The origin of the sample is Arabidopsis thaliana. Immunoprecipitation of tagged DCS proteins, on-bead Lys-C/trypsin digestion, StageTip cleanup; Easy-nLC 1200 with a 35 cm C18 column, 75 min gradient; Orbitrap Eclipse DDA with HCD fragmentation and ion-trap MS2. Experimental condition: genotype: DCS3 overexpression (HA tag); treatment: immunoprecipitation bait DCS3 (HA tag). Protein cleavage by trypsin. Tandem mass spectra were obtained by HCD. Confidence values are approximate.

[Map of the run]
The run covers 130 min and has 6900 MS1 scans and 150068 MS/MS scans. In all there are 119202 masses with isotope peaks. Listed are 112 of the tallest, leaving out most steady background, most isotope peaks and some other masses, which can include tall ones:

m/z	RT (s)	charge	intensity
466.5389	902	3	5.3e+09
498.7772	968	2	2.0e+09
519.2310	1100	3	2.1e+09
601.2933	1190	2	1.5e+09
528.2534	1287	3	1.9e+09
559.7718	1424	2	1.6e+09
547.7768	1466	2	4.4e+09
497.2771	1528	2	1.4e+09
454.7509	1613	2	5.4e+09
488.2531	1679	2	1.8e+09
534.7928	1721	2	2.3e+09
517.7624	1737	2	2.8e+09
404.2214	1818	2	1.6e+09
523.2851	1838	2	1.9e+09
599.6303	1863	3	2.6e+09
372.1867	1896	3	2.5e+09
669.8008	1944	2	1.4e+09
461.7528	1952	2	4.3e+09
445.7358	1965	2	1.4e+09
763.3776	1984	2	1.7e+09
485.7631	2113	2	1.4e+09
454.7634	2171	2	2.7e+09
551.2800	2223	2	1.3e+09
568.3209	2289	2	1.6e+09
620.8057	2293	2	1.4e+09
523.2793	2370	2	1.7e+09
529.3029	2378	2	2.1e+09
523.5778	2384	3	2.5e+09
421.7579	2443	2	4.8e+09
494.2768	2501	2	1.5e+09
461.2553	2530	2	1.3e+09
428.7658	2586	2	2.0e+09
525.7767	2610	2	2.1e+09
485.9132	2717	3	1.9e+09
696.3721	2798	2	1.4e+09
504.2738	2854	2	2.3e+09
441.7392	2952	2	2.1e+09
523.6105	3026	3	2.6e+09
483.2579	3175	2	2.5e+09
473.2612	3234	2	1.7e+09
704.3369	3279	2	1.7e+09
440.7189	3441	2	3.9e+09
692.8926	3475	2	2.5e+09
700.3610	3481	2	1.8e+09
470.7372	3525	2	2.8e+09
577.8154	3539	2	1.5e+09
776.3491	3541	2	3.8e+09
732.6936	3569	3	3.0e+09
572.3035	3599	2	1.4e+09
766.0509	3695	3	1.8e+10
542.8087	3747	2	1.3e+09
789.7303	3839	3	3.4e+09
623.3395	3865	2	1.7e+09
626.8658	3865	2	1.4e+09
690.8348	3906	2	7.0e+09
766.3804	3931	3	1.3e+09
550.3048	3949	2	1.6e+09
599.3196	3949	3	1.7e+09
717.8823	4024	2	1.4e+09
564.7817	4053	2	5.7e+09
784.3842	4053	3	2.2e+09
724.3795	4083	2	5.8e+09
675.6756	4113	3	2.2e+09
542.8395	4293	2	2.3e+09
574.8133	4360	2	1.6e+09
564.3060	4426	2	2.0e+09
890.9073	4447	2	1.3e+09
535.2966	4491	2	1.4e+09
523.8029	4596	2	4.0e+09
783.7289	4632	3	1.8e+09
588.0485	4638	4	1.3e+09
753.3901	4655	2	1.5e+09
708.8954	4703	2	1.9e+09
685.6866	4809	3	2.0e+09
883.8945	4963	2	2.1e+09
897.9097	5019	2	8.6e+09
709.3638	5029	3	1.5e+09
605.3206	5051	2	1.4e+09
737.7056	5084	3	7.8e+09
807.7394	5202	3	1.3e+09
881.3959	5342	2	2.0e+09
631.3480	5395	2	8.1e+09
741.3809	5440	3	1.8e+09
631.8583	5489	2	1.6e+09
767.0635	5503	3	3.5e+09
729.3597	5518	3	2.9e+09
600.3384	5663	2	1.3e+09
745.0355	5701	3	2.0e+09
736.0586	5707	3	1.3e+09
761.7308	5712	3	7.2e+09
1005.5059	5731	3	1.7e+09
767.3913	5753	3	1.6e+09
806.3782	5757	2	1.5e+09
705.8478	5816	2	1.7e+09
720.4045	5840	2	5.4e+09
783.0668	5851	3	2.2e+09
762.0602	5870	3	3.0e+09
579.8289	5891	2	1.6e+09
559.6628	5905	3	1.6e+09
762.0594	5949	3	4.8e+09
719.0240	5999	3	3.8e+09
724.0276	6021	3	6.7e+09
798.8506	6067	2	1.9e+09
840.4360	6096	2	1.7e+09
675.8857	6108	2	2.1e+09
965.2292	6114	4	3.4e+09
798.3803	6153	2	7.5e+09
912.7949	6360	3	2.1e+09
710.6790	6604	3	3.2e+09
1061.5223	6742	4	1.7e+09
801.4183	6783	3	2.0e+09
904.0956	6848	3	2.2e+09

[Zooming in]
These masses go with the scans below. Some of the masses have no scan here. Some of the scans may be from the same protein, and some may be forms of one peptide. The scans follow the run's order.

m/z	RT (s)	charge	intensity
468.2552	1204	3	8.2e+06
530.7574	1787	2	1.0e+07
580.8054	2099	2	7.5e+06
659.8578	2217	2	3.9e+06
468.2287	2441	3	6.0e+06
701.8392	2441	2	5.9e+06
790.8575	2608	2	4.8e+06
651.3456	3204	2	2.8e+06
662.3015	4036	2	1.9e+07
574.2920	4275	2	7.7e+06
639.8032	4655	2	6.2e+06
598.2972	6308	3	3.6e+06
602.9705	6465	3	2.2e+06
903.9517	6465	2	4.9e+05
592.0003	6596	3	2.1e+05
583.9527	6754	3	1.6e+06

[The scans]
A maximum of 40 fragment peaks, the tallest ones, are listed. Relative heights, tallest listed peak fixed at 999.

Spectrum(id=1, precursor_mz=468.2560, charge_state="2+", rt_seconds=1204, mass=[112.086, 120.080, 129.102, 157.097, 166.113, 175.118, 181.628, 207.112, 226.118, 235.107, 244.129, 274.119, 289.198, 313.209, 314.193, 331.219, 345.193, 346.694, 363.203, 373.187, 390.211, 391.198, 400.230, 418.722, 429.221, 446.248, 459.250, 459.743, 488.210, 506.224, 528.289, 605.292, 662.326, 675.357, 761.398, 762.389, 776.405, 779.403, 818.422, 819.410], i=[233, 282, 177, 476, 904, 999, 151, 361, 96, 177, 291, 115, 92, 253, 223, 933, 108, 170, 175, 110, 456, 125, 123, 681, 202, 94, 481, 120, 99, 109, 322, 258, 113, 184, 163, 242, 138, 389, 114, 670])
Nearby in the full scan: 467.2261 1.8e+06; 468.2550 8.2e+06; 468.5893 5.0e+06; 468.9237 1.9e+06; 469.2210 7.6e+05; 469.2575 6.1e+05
Peptide matches:
  VGSFVDRR (confident, 99%)
From: Zeta-carotene desaturase, chloroplastic/chromoplastic (ZDS1, Q38893)
Annotation:
- y_1, 175.118
- y_2, 331.219
- y_7^2, 418.722
- y_7-NH3, 819.410
- precursor-H2O^2, 459.250
- b_2, 157.097
- y_6^2, 390.211
- SF-CO internal, 207.112
- y_4-NH3, 528.289
- b_3, 244.129
- immonium F, 120.080
- b_6, 605.292
- y_2-H2O, 313.209
- y_6-NH3, 762.389
- immonium R-NH3, 112.086
- y_2-NH3, 314.193
- y_3-NH3, 429.221
- y_5-NH3, 675.357
- SF internal, 235.107
- a_2, 129.102
- a_4, 363.203
- y_5^2, 346.694
- b_7, 761.398
- b_4, 391.198
- precursor-NH3^2, 459.743
- y_7-H2O, 818.422
- b_4-H2O, 373.187
- b_3-H2O, 226.118
- y_3, 446.248

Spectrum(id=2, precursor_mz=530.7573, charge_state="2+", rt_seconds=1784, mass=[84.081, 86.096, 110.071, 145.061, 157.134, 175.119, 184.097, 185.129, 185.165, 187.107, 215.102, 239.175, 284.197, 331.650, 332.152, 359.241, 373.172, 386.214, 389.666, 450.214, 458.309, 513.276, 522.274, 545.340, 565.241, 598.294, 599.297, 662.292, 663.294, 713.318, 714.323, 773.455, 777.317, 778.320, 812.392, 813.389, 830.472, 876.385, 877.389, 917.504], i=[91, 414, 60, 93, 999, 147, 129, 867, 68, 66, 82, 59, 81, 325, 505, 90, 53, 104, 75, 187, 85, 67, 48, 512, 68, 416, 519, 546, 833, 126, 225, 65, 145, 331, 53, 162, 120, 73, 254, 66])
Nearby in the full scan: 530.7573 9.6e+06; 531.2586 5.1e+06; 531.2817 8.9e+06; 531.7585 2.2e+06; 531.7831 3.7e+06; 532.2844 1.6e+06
Peptide matches:
  ALVDPDGAM[Oxidation]R (confident, 99%)
From: Zeta-carotene desaturase, chloroplastic/chromoplastic (ZDS1, Q38893)
Annotation:
- a_2, 157.134
- b_2, 185.129
- y_6, 662.292
- y_6-CH4SO, 598.294
- immonium L/I, 86.096
- y_6^2, 331.650
- y_4, 450.214
- y_1, 175.119
- y_7, 777.317
- y_7-CH4SO, 713.318
- y_4-CH4SO, 386.214
- VD internal, 215.102
- b_3, 284.197
- y_8, 876.385
- y_5, 565.241
- VD-CO internal, 187.107
- y_8-CH4SO, 812.392

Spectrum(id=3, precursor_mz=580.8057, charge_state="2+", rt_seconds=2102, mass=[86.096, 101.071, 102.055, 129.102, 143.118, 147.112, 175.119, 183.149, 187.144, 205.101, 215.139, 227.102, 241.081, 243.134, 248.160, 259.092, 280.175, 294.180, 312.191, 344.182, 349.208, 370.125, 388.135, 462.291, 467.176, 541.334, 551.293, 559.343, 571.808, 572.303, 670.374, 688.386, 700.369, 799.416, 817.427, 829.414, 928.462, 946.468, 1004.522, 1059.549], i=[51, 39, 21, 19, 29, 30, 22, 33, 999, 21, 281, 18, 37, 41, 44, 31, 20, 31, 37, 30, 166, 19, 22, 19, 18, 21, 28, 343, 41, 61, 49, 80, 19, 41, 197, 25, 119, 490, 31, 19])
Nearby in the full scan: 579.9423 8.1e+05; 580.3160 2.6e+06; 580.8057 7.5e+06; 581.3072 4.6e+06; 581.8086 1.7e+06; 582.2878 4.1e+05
Peptide matches:
  TLEEEPITTK (confident, 99%)
From: Pentatricopeptide repeat-containing protein At5g46580, chloroplastic (At5g46580, Q9LS25)
Annotation:
- a_2, 187.144
- y_8, 946.468
- y_5, 559.343
- b_2, 215.139
- y_7, 817.427
- y_3, 349.208
- y_8-H2O, 928.462
- y_6, 688.386
- immonium L/I, 86.096
- y_6-H2O, 670.374
- y_2, 248.160
- LE internal, 243.134
- y_7-H2O, 799.416
- EE-H2O internal, 241.081
- PIT internal, 312.191
- PIT-H2O internal, 294.180
- EE internal, 259.092
- b_3, 344.182
- y_1, 147.112
- EEE internal, 388.135
- immonium E, 102.055
- y_5-H2O, 541.334
- y_5^2, 280.175
- y_9, 1059.549
- y_1-H2O, 129.102
- EEE-H2O internal, 370.125
- y_4, 462.291
- EP internal, 227.102

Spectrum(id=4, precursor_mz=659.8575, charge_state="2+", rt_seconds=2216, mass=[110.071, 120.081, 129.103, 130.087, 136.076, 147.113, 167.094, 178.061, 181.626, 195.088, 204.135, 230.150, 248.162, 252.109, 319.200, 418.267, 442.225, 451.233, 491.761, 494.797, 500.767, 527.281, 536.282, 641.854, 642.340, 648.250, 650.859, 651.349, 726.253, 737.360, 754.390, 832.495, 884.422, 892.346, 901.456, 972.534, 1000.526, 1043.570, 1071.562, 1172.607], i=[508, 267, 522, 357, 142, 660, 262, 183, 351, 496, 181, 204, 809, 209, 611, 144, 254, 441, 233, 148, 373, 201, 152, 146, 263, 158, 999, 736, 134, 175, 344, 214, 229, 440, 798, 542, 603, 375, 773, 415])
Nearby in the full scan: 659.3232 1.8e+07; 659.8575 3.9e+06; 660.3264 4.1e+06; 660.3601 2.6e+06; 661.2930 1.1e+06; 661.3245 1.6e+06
Peptide matches:
  QSDRPGIFVATK (confident, 99%)
From: Pentatricopeptide repeat-containing protein At5g46580, chloroplastic (At5g46580, Q9LS25)
Annotation:
- precursor-H2O^2, 650.859
- y_2, 248.162
- b_8, 901.456
- b_10, 1071.562
- precursor-NH3^2, 651.349
- y_1, 147.113
- y_3, 319.200
- b_9, 1000.526
- a_9, 972.534
- y_1-H2O, 129.103
- b_8^2, 451.233
- b_11, 1172.607
- a_10, 1043.570
- b_9^2, 500.767
- y_1-NH3, 130.087
- b_7, 754.390
- immonium F, 120.081
- b_8-H2O^2, 442.225
- b_9-H2O^2, 491.761
- b_8-NH3, 884.422
- y_8, 832.495
- y_2-H2O, 230.150
- b_10-H2O^2, 527.281
- b_7-NH3, 737.360
- b_10^2, 536.282
- y_9^2, 494.797
- y_4, 418.267

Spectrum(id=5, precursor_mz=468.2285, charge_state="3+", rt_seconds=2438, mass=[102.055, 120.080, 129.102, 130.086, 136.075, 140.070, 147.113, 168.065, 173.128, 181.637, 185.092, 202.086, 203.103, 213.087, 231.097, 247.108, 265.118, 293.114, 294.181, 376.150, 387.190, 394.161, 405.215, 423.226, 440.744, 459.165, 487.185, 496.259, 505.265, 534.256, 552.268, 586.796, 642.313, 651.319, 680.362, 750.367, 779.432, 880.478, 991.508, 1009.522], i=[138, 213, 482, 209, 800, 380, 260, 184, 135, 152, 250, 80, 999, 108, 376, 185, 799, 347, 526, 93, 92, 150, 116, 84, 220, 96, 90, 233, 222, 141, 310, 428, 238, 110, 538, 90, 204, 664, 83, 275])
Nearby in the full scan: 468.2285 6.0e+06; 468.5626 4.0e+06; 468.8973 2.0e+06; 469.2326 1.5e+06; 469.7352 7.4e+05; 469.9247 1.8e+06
Peptide matches:
  TEYETVKEEFK (confident, 99%)
From: Pentatricopeptide repeat-containing protein At5g46580, chloroplastic (At5g46580, Q9LS25)
Annotation:
- a_2, 203.103
- immonium Y, 136.075
- EY-CO internal, 265.118
- y_7, 880.478
- y_5, 680.362
- y_2, 294.181
- y_1-H2O, 129.102
- y_9^2, 586.796
- b_2, 231.097
- EY internal, 293.114
- y_4, 552.268
- y_8, 1009.522
- y_1, 147.113
- y_10-H2O^2, 642.313
- y_8-H2O^2, 496.259
- y_8^2, 505.265
- y_7^2, 440.744
- immonium F, 120.080
- y_1-NH3, 130.086
- y_6, 779.432
- b_3, 394.161
- y_4-H2O, 534.256
- immonium E, 102.055
- y_3-H2O, 405.215
- y_10^2, 651.319
- b_2-H2O, 213.087
- b_3-H2O, 376.150
- KEE internal, 387.190
- y_3, 423.226
- y_8-H2O, 991.508

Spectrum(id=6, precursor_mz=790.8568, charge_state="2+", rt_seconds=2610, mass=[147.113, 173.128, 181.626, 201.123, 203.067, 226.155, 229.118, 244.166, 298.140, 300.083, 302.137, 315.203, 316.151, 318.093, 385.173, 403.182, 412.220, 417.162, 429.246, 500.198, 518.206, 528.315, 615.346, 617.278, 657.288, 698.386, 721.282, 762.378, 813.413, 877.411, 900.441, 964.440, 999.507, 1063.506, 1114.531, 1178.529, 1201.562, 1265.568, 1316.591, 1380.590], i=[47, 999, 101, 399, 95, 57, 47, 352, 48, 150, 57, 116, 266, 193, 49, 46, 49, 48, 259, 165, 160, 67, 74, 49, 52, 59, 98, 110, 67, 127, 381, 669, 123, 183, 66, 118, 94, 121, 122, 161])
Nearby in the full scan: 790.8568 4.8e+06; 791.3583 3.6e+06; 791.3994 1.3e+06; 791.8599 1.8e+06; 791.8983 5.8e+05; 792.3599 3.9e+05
Peptide matches:
  SLDSDVSDM[Oxidation]SVNAPK (confident, 99%)
From: Zeta-carotene desaturase, chloroplastic/chromoplastic (ZDS1, Q38893)
Annotation:
- a_2, 173.128
- y_9, 964.440
- b_2, 201.123
- y_9-CH4SO, 900.441
- y_2, 244.166
- b_3, 316.151
- y_4, 429.246
- DSD internal, 318.093
- y_10, 1063.506
- b_5-H2O, 500.198
- y_13, 1380.590
- b_5, 518.206
- DSD-H2O internal, 300.083
- y_8, 877.411
- y_10-CH4SO, 999.507
- y_13-CH4SO, 1316.591
- y_12, 1265.568
- y_11, 1178.529
- y_3, 315.203
- y_7, 762.378
- DS internal, 203.067
- y_6, 615.346
- y_5, 528.315
- y_8-CH4SO, 813.413
- y_11-CH4SO, 1114.531
- y_7-CH4SO, 698.386
- SDV internal, 302.137
- y_2-H2O, 226.155
- b_6, 617.278
- y_4-NH3, 412.220
- b_4-H2O, 385.173
- b_3-H2O, 298.140
- DSDV internal, 417.162
- y_1, 147.113
- LD internal, 229.118
- b_4, 403.182

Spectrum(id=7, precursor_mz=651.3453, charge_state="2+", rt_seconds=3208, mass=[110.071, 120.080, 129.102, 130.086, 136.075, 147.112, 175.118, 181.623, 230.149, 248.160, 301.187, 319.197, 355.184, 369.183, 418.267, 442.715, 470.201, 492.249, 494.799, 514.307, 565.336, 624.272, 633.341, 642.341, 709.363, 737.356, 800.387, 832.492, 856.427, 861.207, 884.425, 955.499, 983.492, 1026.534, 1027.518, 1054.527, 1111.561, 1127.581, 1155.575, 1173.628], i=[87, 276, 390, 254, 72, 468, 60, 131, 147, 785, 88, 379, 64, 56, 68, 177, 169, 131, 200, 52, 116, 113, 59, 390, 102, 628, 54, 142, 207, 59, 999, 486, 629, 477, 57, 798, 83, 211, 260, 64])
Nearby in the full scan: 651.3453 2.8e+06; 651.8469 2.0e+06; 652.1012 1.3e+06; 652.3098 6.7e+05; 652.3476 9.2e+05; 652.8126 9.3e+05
Compared with scan 4, this peptide measures about 17.02 Da lighter. Recurring here: that scan's y_1, y_2, y_3, y_4, y_8 and y_9^2. Shifted by that mass, divided by the ion's charge: that scan's b_7 to 737.356, b_8 to 884.425, b_8^2 to 442.715, b_9 to 983.492, b_9^2 to 492.249.
Peptide matches:
  [Gln->pyro-Glu]-QSDRPGIFVATK (confident, 99%)
From: Pentatricopeptide repeat-containing protein At5g46580, chloroplastic (At5g46580, Q9LS25)
Annotation:
- b_8, 884.425
- b_10, 1054.527
- y_2, 248.160
- b_9, 983.492
- b_7, 737.356
- a_9, 955.499
- a_10, 1026.534
- y_1, 147.112
- y_1-H2O, 129.102
- precursor-H2O^2, 642.341
- y_3, 319.197
- immonium F, 120.080
- b_11, 1155.575
- y_1-NH3, 130.086
- a_11, 1127.581
- a_8, 856.427
- y_9^2, 494.799
- b_8^2, 442.715
- b_4, 470.201
- y_2-H2O, 230.149
- y_8, 832.492
- b_9^2, 492.249
- y_5, 565.336
- b_6, 624.272
- a_7, 709.363
- y_3-H2O, 301.187
- y_4, 418.267
- y_11-NH3, 1173.628
- b_7^2, 369.183

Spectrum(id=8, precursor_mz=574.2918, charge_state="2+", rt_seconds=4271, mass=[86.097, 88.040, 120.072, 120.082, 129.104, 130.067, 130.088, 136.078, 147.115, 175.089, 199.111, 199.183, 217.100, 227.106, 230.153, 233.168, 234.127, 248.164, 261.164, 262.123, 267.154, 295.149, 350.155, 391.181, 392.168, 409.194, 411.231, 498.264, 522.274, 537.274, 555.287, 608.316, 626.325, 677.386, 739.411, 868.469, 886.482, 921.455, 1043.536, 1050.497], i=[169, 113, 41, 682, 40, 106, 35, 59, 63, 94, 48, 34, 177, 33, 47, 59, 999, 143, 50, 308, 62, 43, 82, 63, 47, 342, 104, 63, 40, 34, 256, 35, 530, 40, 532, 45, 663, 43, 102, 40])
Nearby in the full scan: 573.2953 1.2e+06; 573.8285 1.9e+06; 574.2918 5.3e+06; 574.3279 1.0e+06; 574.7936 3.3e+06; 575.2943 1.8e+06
Peptide matches:
  NFFLAGSYTK (confident, 99%)
From: Zeta-carotene desaturase, chloroplastic/chromoplastic (ZDS1, Q38893)
Annotation:
- a_2, 234.127
- immonium F, 120.082
- y_8, 886.482
- y_7, 739.411
- y_6, 626.325
- b_3, 409.194
- b_2, 262.123
- y_5, 555.287
- immonium L/I, 86.097
- y_2, 248.164
- y_3, 411.231
- b_3-H2O, 391.181
- y_4, 498.264
- y_1, 147.115
- FF-CO internal, 267.154
- FL-CO internal, 233.168
- immonium Y, 136.078
- FL internal, 261.164
- b_3-NH3, 392.168
- y_2-H2O, 230.153
- y_8-H2O, 868.469
- FF internal, 295.149
- y_1-H2O, 129.104
- y_6-H2O, 608.316
- y_1-NH3, 130.088
- y_5-H2O, 537.274

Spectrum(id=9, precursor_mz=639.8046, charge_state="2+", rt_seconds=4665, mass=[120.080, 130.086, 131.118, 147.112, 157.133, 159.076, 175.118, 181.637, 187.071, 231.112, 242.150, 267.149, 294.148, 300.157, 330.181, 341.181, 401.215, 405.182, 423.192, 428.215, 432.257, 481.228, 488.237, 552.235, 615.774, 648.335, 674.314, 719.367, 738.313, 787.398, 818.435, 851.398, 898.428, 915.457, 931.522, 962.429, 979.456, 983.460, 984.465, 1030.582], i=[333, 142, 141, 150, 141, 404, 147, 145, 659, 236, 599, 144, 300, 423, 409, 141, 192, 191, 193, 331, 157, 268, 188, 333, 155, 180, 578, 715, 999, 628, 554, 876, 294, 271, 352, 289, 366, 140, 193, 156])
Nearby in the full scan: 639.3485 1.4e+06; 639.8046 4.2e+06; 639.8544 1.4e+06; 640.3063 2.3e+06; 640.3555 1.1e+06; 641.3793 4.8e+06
Peptide matches:
  DALQLWEEM[Oxidation]K (confident, 99%)
From: Pentatricopeptide repeat-containing protein At5g46580, chloroplastic (At5g46580, Q9LS25)
Annotation:
- y_5, 738.313
- y_6, 851.398
- b_2, 187.071
- y_6-CH4SO, 787.398
- LQ internal, 242.150
- y_5-CH4SO, 674.314
- b_3, 300.157
- a_2, 159.076
- y_7, 979.456
- y_4, 552.235
- b_4, 428.215
- y_2, 294.148
- y_7-NH3, 962.429
- y_7-CH4SO, 915.457
- y_7-H2O^2, 481.228
- y_3, 423.192
- y_3-H2O, 405.182
- y_4-CH4SO, 488.237
- y_1, 147.112
- y_1-NH3, 130.086

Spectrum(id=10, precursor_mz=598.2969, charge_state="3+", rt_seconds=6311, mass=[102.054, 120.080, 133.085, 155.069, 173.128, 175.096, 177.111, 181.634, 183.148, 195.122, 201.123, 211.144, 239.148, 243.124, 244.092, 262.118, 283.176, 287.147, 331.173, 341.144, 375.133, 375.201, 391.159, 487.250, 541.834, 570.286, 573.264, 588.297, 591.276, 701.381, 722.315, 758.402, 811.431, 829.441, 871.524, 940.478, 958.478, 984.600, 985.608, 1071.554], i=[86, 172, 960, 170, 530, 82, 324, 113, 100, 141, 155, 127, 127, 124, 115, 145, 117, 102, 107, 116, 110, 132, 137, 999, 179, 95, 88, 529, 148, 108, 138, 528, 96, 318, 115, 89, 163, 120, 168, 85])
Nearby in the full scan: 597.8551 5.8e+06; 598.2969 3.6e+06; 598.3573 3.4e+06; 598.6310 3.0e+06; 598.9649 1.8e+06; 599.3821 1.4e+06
Peptide matches:
  SLFNEMLEAGLTPNEK (confident, 99%)
From: Pentatricopeptide repeat-containing protein At5g46580, chloroplastic (At5g46580, Q9LS25)
Annotation:
- y_4, 487.250
- a_2, 173.128
- y_5, 588.297
- y_7, 758.402
- y_8, 829.441
- immonium F, 120.080
- y_9, 958.478
- b_2, 201.123
- b_5, 591.276
- FN internal, 262.118
- b_6, 722.315
- FNE internal, 391.159
- LFN internal, 375.201
- PNE internal, 341.144
- NE internal, 244.092
- NEM internal, 375.133
- y_6, 701.381
- y_8-H2O, 811.431
- y_5-H2O, 570.286
- y_9-H2O, 940.478
- b_5-H2O, 573.264
- immonium E, 102.054

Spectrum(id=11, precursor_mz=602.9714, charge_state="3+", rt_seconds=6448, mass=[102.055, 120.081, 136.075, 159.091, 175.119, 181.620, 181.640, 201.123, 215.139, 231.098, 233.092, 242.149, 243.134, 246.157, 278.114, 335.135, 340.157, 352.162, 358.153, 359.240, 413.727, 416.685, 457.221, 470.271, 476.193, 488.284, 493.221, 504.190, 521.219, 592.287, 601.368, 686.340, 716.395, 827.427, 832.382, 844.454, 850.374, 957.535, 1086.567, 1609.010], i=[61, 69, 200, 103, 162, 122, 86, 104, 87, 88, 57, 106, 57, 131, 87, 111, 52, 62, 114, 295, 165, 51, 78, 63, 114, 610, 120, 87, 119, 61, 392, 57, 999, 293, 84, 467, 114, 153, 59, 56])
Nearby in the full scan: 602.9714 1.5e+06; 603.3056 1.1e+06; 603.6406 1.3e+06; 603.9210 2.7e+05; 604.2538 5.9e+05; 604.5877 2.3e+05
Peptide matches:
  YNGWVTELQDIELAR (confident, 99%)
From: Zeta-carotene desaturase, chloroplastic/chromoplastic (ZDS1, Q38893)
Annotation:
- y_6, 716.395
- y_4, 488.284
- y_7, 844.454
- y_5, 601.368
- y_3, 359.240
- y_7-NH3, 827.427
- immonium Y, 136.075
- y_7-H2O^2, 413.727
- y_1, 175.119
- y_8, 957.535
- y_2, 246.157
- a_4, 493.221
- b_4, 521.219
- b_7, 850.374
- NGW internal, 358.153
- b_3, 335.135
- LQ internal, 242.149
- VT internal, 201.123
- immonium W, 159.091
- TE internal, 231.098
- b_2, 278.114
- b_4-NH3, 504.190
- EL-CO internal, 215.139
- NGWV internal, 457.221
- y_4-H2O, 470.271
- immonium E, 102.055
- EL internal, 243.134

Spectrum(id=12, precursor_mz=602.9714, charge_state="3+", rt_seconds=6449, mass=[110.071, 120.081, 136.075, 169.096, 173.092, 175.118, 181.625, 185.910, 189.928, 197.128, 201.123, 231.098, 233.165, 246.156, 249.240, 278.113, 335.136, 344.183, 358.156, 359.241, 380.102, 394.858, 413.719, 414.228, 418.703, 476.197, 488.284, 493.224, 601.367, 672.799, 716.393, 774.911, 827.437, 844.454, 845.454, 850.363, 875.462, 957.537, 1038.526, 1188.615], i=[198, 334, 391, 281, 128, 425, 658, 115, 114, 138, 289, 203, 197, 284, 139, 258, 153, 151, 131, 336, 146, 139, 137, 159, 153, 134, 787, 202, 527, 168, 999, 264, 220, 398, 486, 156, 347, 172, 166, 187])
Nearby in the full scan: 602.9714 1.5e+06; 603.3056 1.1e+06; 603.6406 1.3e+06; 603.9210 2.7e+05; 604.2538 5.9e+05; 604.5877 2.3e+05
The same precursor as scan 11 and at about the same time. Shared peaks include scan 11's y_1, y_2, y_3, y_4, y_5, y_6, y_7 and y_8.
Peptide matches:
  YNGWVTELQDIELAR (confident, 99%)
From: Zeta-carotene desaturase, chloroplastic/chromoplastic (ZDS1, Q38893)
Annotation:
- y_6, 716.393
- y_4, 488.284
- y_5, 601.367
- y_1, 175.118
- y_7, 844.454
- immonium Y, 136.075
- y_3, 359.241
- VT internal, 201.123
- y_2, 246.156
- b_2, 278.113
- y_7-NH3, 827.437
- TE internal, 231.098
- y_8, 957.537
- b_7, 850.363
- b_3, 335.136
- TEL internal, 344.183
- y_7-H2O^2, 413.719

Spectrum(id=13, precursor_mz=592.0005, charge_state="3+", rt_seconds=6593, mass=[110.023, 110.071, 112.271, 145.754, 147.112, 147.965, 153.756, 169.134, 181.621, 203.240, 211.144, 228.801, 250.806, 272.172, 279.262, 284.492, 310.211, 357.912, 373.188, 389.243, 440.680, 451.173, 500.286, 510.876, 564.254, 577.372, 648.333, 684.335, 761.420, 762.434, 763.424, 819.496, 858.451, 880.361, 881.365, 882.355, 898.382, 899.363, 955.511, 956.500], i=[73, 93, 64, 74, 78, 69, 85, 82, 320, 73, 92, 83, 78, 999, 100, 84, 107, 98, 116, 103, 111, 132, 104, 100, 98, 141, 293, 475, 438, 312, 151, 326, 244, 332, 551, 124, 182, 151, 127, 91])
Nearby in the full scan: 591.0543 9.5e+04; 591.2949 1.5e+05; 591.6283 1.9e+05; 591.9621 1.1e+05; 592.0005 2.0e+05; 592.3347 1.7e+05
Peptide matches:
  LPVPVALEPPLFNDPR (probable, 90%)
From: hypothetical protein (AT9943_LOCUS23038, A0A7G2FJQ5)
Annotation:
- y_2, 272.172
- PPLFND internal, 684.335
- b_8, 819.496
- y_7, 858.451
- b_6, 577.372
- y_8, 955.511
- b_3, 310.211
- b_2, 211.144

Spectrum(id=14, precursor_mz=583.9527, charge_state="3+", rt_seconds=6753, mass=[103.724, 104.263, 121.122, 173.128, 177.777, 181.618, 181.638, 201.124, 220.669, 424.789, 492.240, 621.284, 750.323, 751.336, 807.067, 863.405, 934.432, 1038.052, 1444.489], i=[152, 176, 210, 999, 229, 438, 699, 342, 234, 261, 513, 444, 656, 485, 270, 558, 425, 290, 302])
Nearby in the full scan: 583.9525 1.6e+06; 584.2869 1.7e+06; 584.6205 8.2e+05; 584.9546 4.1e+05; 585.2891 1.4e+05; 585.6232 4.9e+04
Peptide matches:
  SLSVGAAETALEEWMR (probable, 90%)
From: Pentatricopeptide repeat-containing protein At5g46580, chloroplastic (At5g46580, Q9LS25)
Annotation:
- a_2, 173.128
- y_5, 750.323
- y_6, 863.405
- y_3, 492.240
- y_4, 621.284
- y_7, 934.432
- b_2, 201.124

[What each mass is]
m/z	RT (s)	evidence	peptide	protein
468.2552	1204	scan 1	VGSFVDRR	ZDS1
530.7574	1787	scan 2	ALVDPDGAM[Oxidation]R	ZDS1
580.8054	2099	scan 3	TLEEEPITTK	At5g46580
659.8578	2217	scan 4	QSDRPGIFVATK	At5g46580
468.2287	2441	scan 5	TEYETVKEEFK	At5g46580
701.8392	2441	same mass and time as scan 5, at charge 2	TEYETVKEEFK	At5g46580
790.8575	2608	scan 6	SLDSDVSDM[Oxidation]SVNAPK	ZDS1
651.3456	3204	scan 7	[Gln->pyro-Glu]-QSDRPGIFVATK	At5g46580
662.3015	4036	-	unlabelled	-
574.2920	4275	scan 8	NFFLAGSYTK	ZDS1
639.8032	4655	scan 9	DALQLWEEM[Oxidation]K	At5g46580
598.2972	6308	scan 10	SLFNEMLEAGLTPNEK	At5g46580
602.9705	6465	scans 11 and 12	YNGWVTELQDIELAR	ZDS1
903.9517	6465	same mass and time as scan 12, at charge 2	YNGWVTELQDIELAR	ZDS1
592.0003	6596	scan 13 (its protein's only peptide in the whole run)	LPVPVALEPPLFNDPR	hypothetical protein (A0A7G2FJQ5) (rests on one peptide)
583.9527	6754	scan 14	SLSVGAAETALEEWMR	At5g46580

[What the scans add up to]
- Scans 1, 2, 6, 8, 11 and 12: 5 peptides of Zeta-carotene desaturase, chloroplastic/chromoplastic (ZDS1, Q38893). These scans cover residues 28-42, 95-102, 194-203, 374-388 and 500-509 of its 558 residues.
- Scans 3, 4, 5, 7, 9, 10 and 14: 6 peptides of Pentatricopeptide repeat-containing protein At5g46580, chloroplastic (At5g46580, Q9LS25). These scans cover residues 52-61, 347-362, 379-388, 547-557, 618-633 and 681-692 of its 711 residues.